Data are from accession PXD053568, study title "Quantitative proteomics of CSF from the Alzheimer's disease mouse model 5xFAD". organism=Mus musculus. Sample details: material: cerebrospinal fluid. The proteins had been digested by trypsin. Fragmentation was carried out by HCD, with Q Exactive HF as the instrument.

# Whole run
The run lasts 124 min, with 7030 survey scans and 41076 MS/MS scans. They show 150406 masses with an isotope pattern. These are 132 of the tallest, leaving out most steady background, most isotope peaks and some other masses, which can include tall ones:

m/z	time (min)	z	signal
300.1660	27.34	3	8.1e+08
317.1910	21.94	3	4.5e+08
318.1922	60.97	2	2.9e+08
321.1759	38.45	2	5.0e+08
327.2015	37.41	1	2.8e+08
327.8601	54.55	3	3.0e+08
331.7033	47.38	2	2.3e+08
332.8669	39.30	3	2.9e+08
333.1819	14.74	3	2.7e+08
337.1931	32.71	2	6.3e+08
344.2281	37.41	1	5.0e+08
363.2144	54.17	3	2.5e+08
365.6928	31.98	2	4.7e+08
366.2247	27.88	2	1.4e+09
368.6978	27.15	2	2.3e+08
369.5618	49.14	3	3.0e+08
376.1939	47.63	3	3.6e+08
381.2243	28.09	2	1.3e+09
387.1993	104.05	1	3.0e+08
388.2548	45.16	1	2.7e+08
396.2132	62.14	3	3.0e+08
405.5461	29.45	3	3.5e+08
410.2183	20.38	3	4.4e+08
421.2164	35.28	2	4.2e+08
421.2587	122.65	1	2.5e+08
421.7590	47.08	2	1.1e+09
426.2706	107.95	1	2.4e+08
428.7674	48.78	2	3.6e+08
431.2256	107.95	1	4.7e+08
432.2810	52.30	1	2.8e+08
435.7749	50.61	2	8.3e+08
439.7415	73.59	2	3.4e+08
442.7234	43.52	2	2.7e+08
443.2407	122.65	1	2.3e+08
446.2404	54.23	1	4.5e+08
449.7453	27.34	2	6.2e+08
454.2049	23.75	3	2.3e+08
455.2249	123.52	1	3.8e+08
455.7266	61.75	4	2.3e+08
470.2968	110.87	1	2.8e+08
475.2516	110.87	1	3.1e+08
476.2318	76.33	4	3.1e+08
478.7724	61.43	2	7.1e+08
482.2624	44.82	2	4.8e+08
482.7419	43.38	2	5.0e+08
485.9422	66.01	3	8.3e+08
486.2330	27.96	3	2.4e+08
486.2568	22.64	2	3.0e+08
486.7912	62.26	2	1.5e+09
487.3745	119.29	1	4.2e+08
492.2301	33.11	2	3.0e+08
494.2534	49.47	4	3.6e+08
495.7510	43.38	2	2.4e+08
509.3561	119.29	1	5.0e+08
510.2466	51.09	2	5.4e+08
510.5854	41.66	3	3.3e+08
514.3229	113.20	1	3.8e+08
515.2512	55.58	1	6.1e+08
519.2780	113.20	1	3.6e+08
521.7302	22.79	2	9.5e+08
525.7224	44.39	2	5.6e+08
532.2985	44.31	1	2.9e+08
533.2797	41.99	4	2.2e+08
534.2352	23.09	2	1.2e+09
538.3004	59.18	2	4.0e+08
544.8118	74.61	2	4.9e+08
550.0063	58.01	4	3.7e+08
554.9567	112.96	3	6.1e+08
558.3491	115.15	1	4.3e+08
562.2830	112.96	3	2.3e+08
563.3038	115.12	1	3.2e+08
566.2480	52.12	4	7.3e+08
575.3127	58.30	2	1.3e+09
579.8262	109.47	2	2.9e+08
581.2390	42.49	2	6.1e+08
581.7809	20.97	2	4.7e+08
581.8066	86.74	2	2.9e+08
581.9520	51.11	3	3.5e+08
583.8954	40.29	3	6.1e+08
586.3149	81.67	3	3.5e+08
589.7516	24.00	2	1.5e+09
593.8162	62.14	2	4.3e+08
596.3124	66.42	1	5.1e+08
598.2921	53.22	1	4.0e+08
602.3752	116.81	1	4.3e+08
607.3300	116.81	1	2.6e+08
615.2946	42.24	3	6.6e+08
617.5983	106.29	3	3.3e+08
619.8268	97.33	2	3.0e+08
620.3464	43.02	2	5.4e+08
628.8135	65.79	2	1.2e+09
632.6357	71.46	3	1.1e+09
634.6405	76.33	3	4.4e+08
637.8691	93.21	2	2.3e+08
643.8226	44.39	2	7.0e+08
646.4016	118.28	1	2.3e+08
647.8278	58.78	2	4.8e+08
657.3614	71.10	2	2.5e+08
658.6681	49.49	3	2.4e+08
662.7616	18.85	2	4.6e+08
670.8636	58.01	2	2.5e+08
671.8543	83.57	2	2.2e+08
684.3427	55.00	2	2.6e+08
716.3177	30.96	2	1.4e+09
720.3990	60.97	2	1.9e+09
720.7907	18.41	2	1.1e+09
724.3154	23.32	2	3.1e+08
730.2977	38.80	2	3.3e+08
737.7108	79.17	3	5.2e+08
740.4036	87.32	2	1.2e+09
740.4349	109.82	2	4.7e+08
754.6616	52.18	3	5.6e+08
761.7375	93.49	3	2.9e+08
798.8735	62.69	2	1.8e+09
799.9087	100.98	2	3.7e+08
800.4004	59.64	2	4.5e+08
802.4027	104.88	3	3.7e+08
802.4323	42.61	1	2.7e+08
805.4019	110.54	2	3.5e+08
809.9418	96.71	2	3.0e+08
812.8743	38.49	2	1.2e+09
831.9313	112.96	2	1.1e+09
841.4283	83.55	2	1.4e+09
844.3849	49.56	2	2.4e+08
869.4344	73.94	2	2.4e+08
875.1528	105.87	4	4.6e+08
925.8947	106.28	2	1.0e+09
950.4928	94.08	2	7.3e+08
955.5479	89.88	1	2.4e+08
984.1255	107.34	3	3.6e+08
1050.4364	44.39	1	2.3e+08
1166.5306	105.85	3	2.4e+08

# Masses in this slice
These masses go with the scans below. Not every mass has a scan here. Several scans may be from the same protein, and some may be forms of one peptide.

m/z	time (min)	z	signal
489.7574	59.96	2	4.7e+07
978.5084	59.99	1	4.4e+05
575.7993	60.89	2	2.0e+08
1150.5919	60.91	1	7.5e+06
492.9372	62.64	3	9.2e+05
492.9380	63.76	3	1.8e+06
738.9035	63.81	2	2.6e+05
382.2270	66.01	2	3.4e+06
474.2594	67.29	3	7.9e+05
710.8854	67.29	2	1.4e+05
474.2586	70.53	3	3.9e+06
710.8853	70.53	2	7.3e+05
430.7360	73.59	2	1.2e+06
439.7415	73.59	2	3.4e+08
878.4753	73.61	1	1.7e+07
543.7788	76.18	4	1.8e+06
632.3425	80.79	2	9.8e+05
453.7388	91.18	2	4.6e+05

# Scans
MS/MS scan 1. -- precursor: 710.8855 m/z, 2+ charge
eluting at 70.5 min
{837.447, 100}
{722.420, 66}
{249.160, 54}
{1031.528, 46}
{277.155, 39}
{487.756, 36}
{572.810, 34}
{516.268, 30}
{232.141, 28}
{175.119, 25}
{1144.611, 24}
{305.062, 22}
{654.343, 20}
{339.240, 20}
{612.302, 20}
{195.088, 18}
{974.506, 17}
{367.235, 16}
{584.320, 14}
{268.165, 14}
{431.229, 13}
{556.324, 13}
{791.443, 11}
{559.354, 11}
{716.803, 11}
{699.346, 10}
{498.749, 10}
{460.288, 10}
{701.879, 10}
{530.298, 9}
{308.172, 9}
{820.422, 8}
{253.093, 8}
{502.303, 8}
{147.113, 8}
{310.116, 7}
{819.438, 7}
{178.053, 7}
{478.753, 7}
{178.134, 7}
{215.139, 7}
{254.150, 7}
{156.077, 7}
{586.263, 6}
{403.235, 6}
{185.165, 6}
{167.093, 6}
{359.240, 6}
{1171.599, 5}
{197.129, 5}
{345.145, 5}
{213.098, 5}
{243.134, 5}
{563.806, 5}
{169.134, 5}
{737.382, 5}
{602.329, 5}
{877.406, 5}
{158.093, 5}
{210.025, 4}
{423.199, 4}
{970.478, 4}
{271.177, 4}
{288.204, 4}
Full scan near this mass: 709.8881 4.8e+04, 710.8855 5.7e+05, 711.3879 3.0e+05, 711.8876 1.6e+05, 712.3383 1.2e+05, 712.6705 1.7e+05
Fragment annotation: {"y(1)-NH3": 158.093, "int GH-CO": 167.093, "y(1)": 175.119, "int GH": 195.088, "a(2)": 249.160, "int HN[Deamidated]": 253.093, "y(2)-NH3": 271.177, "b(2)": 277.155, "y(2)": 288.204, "int LGH": 308.172, "int GHN[Deamidated]": 310.116, "y(3)": 359.240, "b(7)-NH3^2": 423.199, "y(4)": 460.288, "y(8)-H2O^2": 478.753, "y(8)^2": 487.756, "y(9)^2": 516.268, "a(5)": 556.324, "y(5)": 559.354, "y(10)-H2O^2": 563.806, "y(10)^2": 572.810, "b(5)": 584.320, "y(11)^2": 654.343, "b(6)": 699.346, "prec-H2O^2": 701.879, "y(6)": 722.420, "y(7)-H2O": 819.438, "y(7)-NH3": 820.422, "y(7)": 837.447, "y(8)": 974.506, "y(9)": 1031.528, "y(10)": 1144.611}
Match: LYLGHN[Deamidated]YVTAIR (confident, 99%)

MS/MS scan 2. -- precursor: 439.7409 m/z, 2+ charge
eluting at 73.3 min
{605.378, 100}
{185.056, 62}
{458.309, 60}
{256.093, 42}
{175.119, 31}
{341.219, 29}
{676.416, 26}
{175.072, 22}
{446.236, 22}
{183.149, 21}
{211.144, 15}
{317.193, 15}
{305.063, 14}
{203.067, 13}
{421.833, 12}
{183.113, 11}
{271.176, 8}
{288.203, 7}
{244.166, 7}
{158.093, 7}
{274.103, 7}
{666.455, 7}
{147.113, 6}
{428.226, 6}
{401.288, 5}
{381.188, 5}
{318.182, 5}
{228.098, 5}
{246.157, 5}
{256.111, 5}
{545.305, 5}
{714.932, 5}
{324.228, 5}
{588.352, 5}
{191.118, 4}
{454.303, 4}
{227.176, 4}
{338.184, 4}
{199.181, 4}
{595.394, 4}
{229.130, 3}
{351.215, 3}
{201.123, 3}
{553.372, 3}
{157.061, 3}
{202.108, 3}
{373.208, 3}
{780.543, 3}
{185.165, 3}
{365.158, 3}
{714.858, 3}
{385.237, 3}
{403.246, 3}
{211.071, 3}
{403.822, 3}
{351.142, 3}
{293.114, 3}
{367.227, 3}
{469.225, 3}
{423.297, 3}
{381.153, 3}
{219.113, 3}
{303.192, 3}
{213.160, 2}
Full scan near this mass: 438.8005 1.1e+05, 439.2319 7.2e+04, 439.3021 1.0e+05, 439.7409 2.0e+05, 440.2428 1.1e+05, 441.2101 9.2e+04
Fragment annotation: {"y(1)-NH3": 158.093, "a(2)": 175.072, "y(1)": 175.119, "b(2)-H2O": 185.056, "int AF-CO": 191.118, "int LL-CO": 199.181, "b(2)": 203.067, "int AF": 219.113, "int LL": 227.176, "b(3)-H2O": 256.093, "y(2)-NH3": 271.176, "b(3)": 274.103, "y(2)": 288.203, "y(5)^2": 303.192, "int FGL": 318.182, "y(3)": 401.288, "y(4)": 458.309, "y(5)-NH3": 588.352, "y(5)": 605.378, "y(6)": 676.416}
Match: DSAFGLLR (confident, 99%)

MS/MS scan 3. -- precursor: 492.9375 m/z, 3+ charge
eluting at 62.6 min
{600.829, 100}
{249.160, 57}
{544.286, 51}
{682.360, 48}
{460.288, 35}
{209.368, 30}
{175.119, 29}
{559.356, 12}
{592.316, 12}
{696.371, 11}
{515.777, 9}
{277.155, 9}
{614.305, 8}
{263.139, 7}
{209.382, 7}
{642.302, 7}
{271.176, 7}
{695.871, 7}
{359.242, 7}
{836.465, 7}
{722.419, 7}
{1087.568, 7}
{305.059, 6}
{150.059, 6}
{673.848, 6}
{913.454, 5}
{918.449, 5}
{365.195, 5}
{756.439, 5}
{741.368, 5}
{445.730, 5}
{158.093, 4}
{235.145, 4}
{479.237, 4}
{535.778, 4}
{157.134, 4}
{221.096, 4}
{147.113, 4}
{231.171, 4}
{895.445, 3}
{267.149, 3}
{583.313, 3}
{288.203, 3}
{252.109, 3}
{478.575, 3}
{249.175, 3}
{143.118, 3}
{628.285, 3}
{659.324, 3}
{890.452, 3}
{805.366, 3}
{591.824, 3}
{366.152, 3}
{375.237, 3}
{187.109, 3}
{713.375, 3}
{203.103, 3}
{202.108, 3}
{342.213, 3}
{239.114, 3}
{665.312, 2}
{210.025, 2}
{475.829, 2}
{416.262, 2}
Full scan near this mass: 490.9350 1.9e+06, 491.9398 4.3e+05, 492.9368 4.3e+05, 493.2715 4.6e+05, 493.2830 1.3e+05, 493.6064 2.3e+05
Against scan 1, this peptide measures about 56.03 Da heavier. Recurring here: scan 1's b(2), y(1), y(2), y(3), y(4), y(5) and y(6). Moved by the same mass, divided by the ion's charge: that scan's y(8)^2 to 515.777, y(9) to 1087.568, y(9)^2 to 544.286, y(10)^2 to 600.829, y(11)^2 to 682.360.
Fragment annotation: {"y(1)-NH3": 158.093, "y(1)": 175.119, "int YV-CO": 235.145, "a(2)": 249.160, "int GH[Carbamidomethyl]": 252.109, "int YV": 263.139, "y(2)-NH3": 271.176, "b(2)": 277.155, "y(2)": 288.203, "y(3)-NH3": 342.213, "y(3)": 359.242, "int LGH[Carbamidomethyl]": 365.195, "int GH[Carbamidomethyl]N": 366.152, "y(4)": 460.288, "int LGH[Carbamidomethyl]N": 479.237, "y(8)^2": 515.777, "y(9)-NH3^2": 535.778, "y(9)^2": 544.286, "y(5)": 559.356, "y(10)-H2O^2": 591.824, "y(10)-NH3^2": 592.316, "y(10)^2": 600.829, "y(11)-NH3^2": 673.848, "y(11)^2": 682.360, "y(6)": 722.419, "y(7)": 836.465, "a(7)": 890.452, "b(7)": 918.449, "y(9)": 1087.568}
Match: LYLGH[Carbamidomethyl]NYVTAIR (probable, 90%)

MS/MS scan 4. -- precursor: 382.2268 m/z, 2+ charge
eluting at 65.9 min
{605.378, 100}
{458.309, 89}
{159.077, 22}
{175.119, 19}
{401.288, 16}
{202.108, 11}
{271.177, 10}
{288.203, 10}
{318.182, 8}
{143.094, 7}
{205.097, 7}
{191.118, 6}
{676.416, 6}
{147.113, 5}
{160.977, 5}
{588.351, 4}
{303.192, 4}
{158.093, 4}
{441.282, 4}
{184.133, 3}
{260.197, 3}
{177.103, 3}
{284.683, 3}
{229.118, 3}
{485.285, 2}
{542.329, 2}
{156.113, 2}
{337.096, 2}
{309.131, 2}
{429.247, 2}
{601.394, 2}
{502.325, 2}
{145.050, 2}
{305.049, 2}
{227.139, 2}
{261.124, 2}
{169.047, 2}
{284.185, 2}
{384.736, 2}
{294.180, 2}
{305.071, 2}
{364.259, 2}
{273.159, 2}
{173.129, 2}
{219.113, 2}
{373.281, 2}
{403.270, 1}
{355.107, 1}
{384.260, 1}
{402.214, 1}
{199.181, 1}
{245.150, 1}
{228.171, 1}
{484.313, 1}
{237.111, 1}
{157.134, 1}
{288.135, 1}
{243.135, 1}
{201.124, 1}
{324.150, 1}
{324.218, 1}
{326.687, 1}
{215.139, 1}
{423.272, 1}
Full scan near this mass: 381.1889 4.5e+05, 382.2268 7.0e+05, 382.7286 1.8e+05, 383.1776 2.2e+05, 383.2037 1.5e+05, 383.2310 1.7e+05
Compared with scan 2, the neutral mass is about 115.03 Da lighter. Shared peaks include scan 2's y(1), y(2), y(3), y(4), y(5), y(5)^2 and y(6). Shifted by that mass: that scan's b(3) to 159.077 (b(2) here).
Fragment annotation: {"y(1)-NH3": 158.093, "b(2)": 159.077, "y(1)": 175.119, "int FG-CO": 177.103, "int AF-CO": 191.118, "int FG": 205.097, "int AF": 219.113, "y(2)-NH3": 271.177, "b(3)-H2O": 288.135, "y(2)": 288.203, "y(5)^2": 303.192, "int FGL": 318.182, "y(3)-NH3": 384.260, "y(3)": 401.288, "y(4)-NH3": 441.282, "y(4)": 458.309, "y(5)-NH3": 588.351, "y(5)": 605.378, "y(6)": 676.416}
Match: SAFGLLR (confident, 99%)

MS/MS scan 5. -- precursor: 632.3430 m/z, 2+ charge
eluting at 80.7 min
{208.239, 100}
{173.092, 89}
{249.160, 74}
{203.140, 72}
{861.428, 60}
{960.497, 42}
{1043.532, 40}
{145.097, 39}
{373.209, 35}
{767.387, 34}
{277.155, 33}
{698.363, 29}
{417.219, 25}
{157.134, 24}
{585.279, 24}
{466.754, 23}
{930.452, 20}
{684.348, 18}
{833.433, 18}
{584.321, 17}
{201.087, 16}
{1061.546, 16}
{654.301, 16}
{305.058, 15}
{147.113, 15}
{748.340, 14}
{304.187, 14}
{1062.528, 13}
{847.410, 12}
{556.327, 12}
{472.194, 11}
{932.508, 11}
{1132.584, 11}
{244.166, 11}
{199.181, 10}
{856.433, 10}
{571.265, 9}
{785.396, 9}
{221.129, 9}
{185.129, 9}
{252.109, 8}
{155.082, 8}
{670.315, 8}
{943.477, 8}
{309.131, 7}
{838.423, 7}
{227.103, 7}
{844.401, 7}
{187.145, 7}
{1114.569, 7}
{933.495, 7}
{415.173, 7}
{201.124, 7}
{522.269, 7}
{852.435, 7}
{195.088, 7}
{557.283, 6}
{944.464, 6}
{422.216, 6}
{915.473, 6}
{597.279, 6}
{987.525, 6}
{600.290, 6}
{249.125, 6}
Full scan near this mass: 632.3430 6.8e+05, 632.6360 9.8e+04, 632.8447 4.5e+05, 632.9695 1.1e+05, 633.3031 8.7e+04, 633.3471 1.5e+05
Relative to scan 1, the neutral mass is about 157.09 Da lighter. Shared peaks include that scan's b(2) and b(5). Shifted by that mass: scan 1's y(10) to 987.525 (y(9) here).
Fragment annotation: {"y(2)-H2O": 185.129, "y(2)": 203.140, "a(2)": 249.160, "b(2)": 277.155, "y(3)": 304.187, "int GHN": 309.131, "int HNY": 415.173, "b(7)-H2O^2": 422.216, "int GHNY": 472.194, "b(9)-H2O^2": 522.269, "a(5)": 556.327, "b(5)": 584.321, "b(6)": 698.363, "a(7)": 833.433, "b(7)-NH3": 844.401, "y(8)-H2O": 856.433, "b(7)": 861.428, "b(8)-NH3": 943.477, "b(8)": 960.497, "y(9)": 987.525, "b(9)-H2O": 1043.532, "b(9)": 1061.546, "b(10)-H2O": 1114.569, "b(10)": 1132.584}
Match: LYLGHNYVTAI (confident, 99%)

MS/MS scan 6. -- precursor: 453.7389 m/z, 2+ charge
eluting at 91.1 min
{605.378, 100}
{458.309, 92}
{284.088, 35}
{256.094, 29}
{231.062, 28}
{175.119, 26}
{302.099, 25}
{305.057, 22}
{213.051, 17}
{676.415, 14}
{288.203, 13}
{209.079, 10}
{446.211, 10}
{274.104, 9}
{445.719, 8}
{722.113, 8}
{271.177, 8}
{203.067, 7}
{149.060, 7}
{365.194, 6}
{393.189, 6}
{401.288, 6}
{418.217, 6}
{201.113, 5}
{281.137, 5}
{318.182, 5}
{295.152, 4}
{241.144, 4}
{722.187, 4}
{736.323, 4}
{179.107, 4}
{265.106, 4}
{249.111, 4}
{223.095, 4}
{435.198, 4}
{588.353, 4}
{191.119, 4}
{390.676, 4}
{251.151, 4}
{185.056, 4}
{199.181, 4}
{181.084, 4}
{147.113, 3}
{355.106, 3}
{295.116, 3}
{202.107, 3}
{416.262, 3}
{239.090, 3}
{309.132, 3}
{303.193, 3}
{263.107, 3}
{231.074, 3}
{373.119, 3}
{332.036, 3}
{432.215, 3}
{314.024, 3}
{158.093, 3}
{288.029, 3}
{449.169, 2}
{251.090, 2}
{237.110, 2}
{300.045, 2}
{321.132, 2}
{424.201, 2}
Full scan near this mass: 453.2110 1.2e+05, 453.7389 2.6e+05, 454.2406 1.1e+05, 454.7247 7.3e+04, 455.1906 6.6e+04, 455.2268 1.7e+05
Relative to scan 2, this peptide measures about 28.00 Da heavier. Shared peaks include scan 2's y(1), y(2), y(3), y(4), y(5), y(5)^2 and y(6). Moved by the same mass: scan 2's b(2) to 231.062, b(3) to 302.099.
Fragment annotation: {"y(1)-NH3": 158.093, "y(1)": 175.119, "a(2)": 203.067, "b(2)-H2O": 213.051, "b(2)": 231.062, "y(2)-NH3": 271.177, "a(3)": 274.104, "b(3)-H2O": 284.088, "y(2)": 288.203, "b(3)": 302.099, "y(5)^2": 303.193, "int FGL": 318.182, "y(3)": 401.288, "b(4)": 449.169, "y(4)": 458.309, "y(5)-NH3": 588.353, "y(5)": 605.378, "y(6)": 676.415}
Match: [Formyl]-DSAFGLLR (likely, 75%); or DS[Formyl]AFGLLR (unlikely, 10%)

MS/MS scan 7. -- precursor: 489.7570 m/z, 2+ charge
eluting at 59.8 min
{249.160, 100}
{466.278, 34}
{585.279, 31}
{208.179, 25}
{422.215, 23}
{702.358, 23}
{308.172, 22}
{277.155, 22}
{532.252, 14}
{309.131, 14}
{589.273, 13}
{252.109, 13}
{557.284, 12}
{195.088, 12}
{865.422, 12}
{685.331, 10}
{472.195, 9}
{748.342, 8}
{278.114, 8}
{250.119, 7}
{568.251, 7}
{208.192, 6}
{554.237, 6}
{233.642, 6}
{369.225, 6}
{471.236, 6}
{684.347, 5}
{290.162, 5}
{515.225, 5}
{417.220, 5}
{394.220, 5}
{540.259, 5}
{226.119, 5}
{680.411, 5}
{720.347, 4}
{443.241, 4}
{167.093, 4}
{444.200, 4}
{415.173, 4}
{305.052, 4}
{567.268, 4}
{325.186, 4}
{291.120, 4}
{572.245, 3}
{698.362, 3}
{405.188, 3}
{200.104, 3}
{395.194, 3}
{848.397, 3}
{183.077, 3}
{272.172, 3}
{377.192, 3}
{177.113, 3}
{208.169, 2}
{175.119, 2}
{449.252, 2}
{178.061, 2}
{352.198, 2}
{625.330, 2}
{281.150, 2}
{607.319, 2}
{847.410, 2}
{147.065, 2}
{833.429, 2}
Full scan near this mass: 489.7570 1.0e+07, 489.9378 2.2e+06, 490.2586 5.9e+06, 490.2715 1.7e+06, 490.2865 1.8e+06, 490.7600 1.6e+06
Relative to scan 5, this peptide measures about 285.17 Da lighter. The peaks in common include scan 5's b(2) and b(6). Moved by the same mass: that scan's y(9) to 702.358 (y(6) here).
Fragment annotation: {"int GH-CO": 167.093, "int GH": 195.088, "a(2)": 249.160, "int NY-CO": 250.119, "int HN": 252.109, "b(2)": 277.155, "int NY": 278.114, "y(2)": 281.150, "int LGH": 308.172, "int GHN": 309.131, "y(3)": 395.194, "int HNY": 415.173, "b(7)-H2O^2": 422.215, "int YLGH": 471.236, "int GHNY": 472.195, "y(4)-NH3": 515.225, "y(4)": 532.252, "y(5)-NH3": 572.245, "y(5)": 589.273, "y(6)-NH3": 685.331, "b(6)": 698.362, "y(6)": 702.358, "y(7)-NH3": 848.397, "y(7)": 865.422}
Match: LYLGHNYV (confident, 99%)

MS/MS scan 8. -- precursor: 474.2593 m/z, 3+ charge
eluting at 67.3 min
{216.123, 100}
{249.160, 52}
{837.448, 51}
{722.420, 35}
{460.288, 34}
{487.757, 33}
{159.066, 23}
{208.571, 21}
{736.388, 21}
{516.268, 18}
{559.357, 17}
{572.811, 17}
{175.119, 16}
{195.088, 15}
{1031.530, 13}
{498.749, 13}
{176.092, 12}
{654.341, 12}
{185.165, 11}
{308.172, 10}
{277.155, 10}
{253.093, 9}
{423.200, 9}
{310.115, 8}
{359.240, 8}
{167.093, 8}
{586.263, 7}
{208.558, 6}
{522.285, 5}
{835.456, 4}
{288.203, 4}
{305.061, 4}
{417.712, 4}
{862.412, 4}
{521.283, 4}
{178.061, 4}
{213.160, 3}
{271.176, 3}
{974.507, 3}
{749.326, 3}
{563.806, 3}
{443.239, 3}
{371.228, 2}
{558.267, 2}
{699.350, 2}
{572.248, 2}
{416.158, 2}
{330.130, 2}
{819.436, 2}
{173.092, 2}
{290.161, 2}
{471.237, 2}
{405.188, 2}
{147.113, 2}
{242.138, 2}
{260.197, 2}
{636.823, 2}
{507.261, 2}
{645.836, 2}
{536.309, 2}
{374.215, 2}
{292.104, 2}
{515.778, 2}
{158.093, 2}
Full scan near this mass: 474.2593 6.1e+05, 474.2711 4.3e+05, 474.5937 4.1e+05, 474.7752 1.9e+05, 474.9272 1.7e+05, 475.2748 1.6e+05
Same neutral mass as scan 1, in a different charge state, but 3 min earlier. Recurring here: that scan's y(6), y(7), y(8), y(8)^2, y(9), y(9)^2, y(10)^2 and y(11)^2.
Fragment annotation: {"y(1)-NH3": 158.093, "int GH-CO": 167.093, "int TA": 173.092, "y(1)": 175.119, "int GH": 195.088, "a(2)": 249.160, "int HN[Deamidated]": 253.093, "y(2)-NH3": 271.176, "b(2)": 277.155, "y(2)": 288.203, "int LGH": 308.172, "int GHN[Deamidated]": 310.115, "y(3)": 359.240, "int HN[Deamidated]Y": 416.158, "b(7)-NH3^2": 423.200, "y(4)": 460.288, "int YLGH": 471.237, "y(8)^2": 487.757, "y(9)-H2O^2": 507.261, "y(9)^2": 516.268, "y(5)": 559.357, "y(10)-H2O^2": 563.806, "y(10)^2": 572.811, "y(11)^2": 654.341, "b(6)": 699.350, "y(6)": 722.420, "y(7)-H2O": 819.436, "y(7)": 837.448, "b(7)": 862.412, "y(8)": 974.507, "y(9)": 1031.530}
Match: LYLGHN[Deamidated]YVTAIR (confident, 99%)

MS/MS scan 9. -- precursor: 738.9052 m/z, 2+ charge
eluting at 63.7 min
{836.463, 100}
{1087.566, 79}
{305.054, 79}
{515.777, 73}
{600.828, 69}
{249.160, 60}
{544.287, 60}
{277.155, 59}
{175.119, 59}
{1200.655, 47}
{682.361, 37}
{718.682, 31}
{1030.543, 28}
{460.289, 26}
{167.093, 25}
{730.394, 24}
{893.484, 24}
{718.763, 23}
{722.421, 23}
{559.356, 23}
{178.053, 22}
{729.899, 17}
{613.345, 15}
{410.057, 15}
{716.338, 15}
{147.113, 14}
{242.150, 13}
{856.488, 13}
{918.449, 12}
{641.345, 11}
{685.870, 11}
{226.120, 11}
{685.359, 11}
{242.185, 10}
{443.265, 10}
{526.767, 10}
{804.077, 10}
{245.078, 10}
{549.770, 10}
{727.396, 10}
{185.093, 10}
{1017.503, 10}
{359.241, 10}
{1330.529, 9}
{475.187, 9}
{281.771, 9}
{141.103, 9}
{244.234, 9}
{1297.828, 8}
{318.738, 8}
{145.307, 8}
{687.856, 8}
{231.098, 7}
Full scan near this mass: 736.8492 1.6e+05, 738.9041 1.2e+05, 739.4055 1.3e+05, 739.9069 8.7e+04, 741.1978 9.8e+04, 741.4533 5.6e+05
Same neutral mass as scan 3, in a different charge state. Shared peaks include that scan's y(5), y(6), y(7), y(8)^2, y(9), y(9)^2, y(10)^2 and y(11)^2.
Fragment annotation: {"y(1)": 175.119, "a(2)": 249.160, "b(2)": 277.155, "y(3)": 359.241, "y(4)-NH3": 443.265, "y(4)": 460.289, "y(8)^2": 515.777, "y(9)^2": 544.287, "y(5)": 559.356, "y(10)^2": 600.828, "a(5)": 613.345, "b(5)": 641.345, "y(11)^2": 682.361, "y(6)": 722.421, "prec-H2O^2": 729.899, "prec-NH3^2": 730.394, "y(7)": 836.463, "b(7)": 918.449, "y(8)": 1030.543, "y(9)": 1087.566, "y(10)": 1200.655}
Match: LYLGH[Carbamidomethyl]NYVTAIR (probable, 90%)

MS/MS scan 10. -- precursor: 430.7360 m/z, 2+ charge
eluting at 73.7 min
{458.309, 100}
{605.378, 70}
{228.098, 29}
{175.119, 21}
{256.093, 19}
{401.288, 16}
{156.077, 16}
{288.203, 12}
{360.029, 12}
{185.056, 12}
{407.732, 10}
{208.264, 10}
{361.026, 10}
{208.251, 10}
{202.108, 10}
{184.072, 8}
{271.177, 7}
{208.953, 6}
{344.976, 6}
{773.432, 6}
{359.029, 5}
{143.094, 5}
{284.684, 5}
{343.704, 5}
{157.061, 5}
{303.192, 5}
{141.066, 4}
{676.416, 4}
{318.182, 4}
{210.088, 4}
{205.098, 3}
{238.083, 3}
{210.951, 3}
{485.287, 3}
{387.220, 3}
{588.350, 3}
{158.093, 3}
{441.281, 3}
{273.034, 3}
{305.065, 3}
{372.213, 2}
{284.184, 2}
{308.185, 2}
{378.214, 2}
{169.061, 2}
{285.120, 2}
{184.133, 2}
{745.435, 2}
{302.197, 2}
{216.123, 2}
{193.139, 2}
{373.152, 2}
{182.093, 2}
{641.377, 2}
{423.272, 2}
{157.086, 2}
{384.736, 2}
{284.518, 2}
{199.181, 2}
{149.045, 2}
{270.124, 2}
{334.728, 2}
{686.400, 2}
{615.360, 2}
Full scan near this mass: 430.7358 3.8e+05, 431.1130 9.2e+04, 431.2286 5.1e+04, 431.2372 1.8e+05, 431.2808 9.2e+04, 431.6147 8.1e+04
Relative to scan 2, this peptide measures about 18.01 Da lighter. Shared peaks include that scan's y(1), y(2), y(3), y(4), y(5), y(5)^2 and y(6). Shifted by that mass: scan 2's b(2) to 185.056, b(3) to 256.093.
Fragment annotation: {"int S[Dehydrated]A": 141.066, "a(2)": 157.061, "y(1)-NH3": 158.093, "y(1)": 175.119, "b(2)": 185.056, "int FG": 205.098, "a(3)": 228.098, "b(3)-H2O": 238.083, "b(3)": 256.093, "y(2)-NH3": 271.177, "y(2)": 288.203, "y(5)^2": 303.192, "int FGL": 318.182, "y(3)": 401.288, "y(4)-NH3": 441.281, "y(4)": 458.309, "y(5)-NH3": 588.350, "y(5)": 605.378, "y(6)": 676.416, "y(7)": 745.435}
Match: DS[Dehydrated]AFGLLR (possible, 50%); or D[Dehydrated]SAFGLLR (unlikely, 35%)

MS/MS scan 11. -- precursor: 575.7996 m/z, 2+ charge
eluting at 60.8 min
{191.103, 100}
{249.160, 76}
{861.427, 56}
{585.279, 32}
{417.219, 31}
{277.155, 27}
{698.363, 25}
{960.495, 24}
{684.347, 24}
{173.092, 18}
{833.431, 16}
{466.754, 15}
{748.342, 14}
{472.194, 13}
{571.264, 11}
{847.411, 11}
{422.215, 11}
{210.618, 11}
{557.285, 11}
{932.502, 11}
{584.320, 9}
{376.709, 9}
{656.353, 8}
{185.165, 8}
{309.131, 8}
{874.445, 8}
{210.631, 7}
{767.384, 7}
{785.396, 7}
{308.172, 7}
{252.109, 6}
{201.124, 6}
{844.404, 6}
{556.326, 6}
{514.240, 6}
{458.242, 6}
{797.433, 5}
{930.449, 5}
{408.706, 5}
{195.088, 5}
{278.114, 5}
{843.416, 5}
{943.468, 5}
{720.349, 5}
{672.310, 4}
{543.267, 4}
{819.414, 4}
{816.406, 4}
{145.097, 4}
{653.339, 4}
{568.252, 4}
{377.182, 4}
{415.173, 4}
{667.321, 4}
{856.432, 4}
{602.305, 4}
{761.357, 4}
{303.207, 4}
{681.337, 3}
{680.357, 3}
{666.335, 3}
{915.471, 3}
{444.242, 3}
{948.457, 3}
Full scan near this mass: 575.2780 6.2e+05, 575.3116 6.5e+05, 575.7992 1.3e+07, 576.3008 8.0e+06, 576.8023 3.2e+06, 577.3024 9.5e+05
Relative to scan 5, this peptide measures about 113.09 Da lighter. Shared peaks include scan 5's b(2), b(5), b(6), b(7) and b(8). Moved by the same mass: scan 5's y(3) to 191.103 (y(2) here), y(9) to 874.445 (y(8) here).
Fragment annotation: {"y(2)-H2O": 173.092, "y(2)": 191.103, "int GH": 195.088, "int VT": 201.124, "a(2)": 249.160, "int HN": 252.109, "b(2)": 277.155, "int NY": 278.114, "int LGH": 308.172, "int GHN": 309.131, "int NYV": 377.182, "int HNY": 415.173, "b(7)-H2O^2": 422.215, "int GHNY": 472.194, "int HNYV": 514.240, "a(5)": 556.326, "b(5)": 584.320, "b(6)-H2O": 680.357, "b(6)-NH3": 681.337, "b(6)": 698.363, "y(7)": 761.357, "a(7)": 833.431, "b(7)-H2O": 843.416, "b(7)-NH3": 844.404, "y(8)-H2O": 856.432, "b(7)": 861.427, "y(8)": 874.445, "a(8)": 932.502, "b(8)-NH3": 943.468, "b(8)": 960.495}
Match: LYLGHNYVTA (confident, 99%)

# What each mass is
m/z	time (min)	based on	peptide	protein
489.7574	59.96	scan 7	LYLGHNYV	Tf
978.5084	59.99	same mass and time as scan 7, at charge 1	LYLGHNYV	Tf
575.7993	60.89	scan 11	LYLGHNYVTA	Tf
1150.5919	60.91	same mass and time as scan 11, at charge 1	LYLGHNYVTA	Tf
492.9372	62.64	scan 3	LYLGH[Carbamidomethyl]NYVTAIR	Tf
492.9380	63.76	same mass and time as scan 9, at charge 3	LYLGH[Carbamidomethyl]NYVTAIR	Tf
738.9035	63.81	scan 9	LYLGH[Carbamidomethyl]NYVTAIR	Tf
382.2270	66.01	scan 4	SAFGLLR	Tf
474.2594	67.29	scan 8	LYLGHN[Deamidated]YVTAIR	Tf
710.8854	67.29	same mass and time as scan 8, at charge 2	LYLGHN[Deamidated]YVTAIR	Tf
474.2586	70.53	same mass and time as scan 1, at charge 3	LYLGHN[Deamidated]YVTAIR	Tf
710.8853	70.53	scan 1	LYLGHN[Deamidated]YVTAIR	Tf
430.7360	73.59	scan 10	DS[Dehydrated]AFGLLR (site uncertain)	Tf
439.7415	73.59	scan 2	DSAFGLLR	Tf
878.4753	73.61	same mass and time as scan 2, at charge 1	DSAFGLLR	Tf
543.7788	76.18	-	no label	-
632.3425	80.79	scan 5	LYLGHNYVTAI	Tf
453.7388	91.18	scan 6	[Formyl]-DSAFGLLR (site uncertain)	Tf

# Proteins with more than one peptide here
- Scans 1, 2, 3, 4, 5, 6, 7, 8, 9, 10 and 11: 6 peptides of Serotransferrin (Tf, Q921I1). These scans cover residues 316-323 and 332-343 of its 697 residues.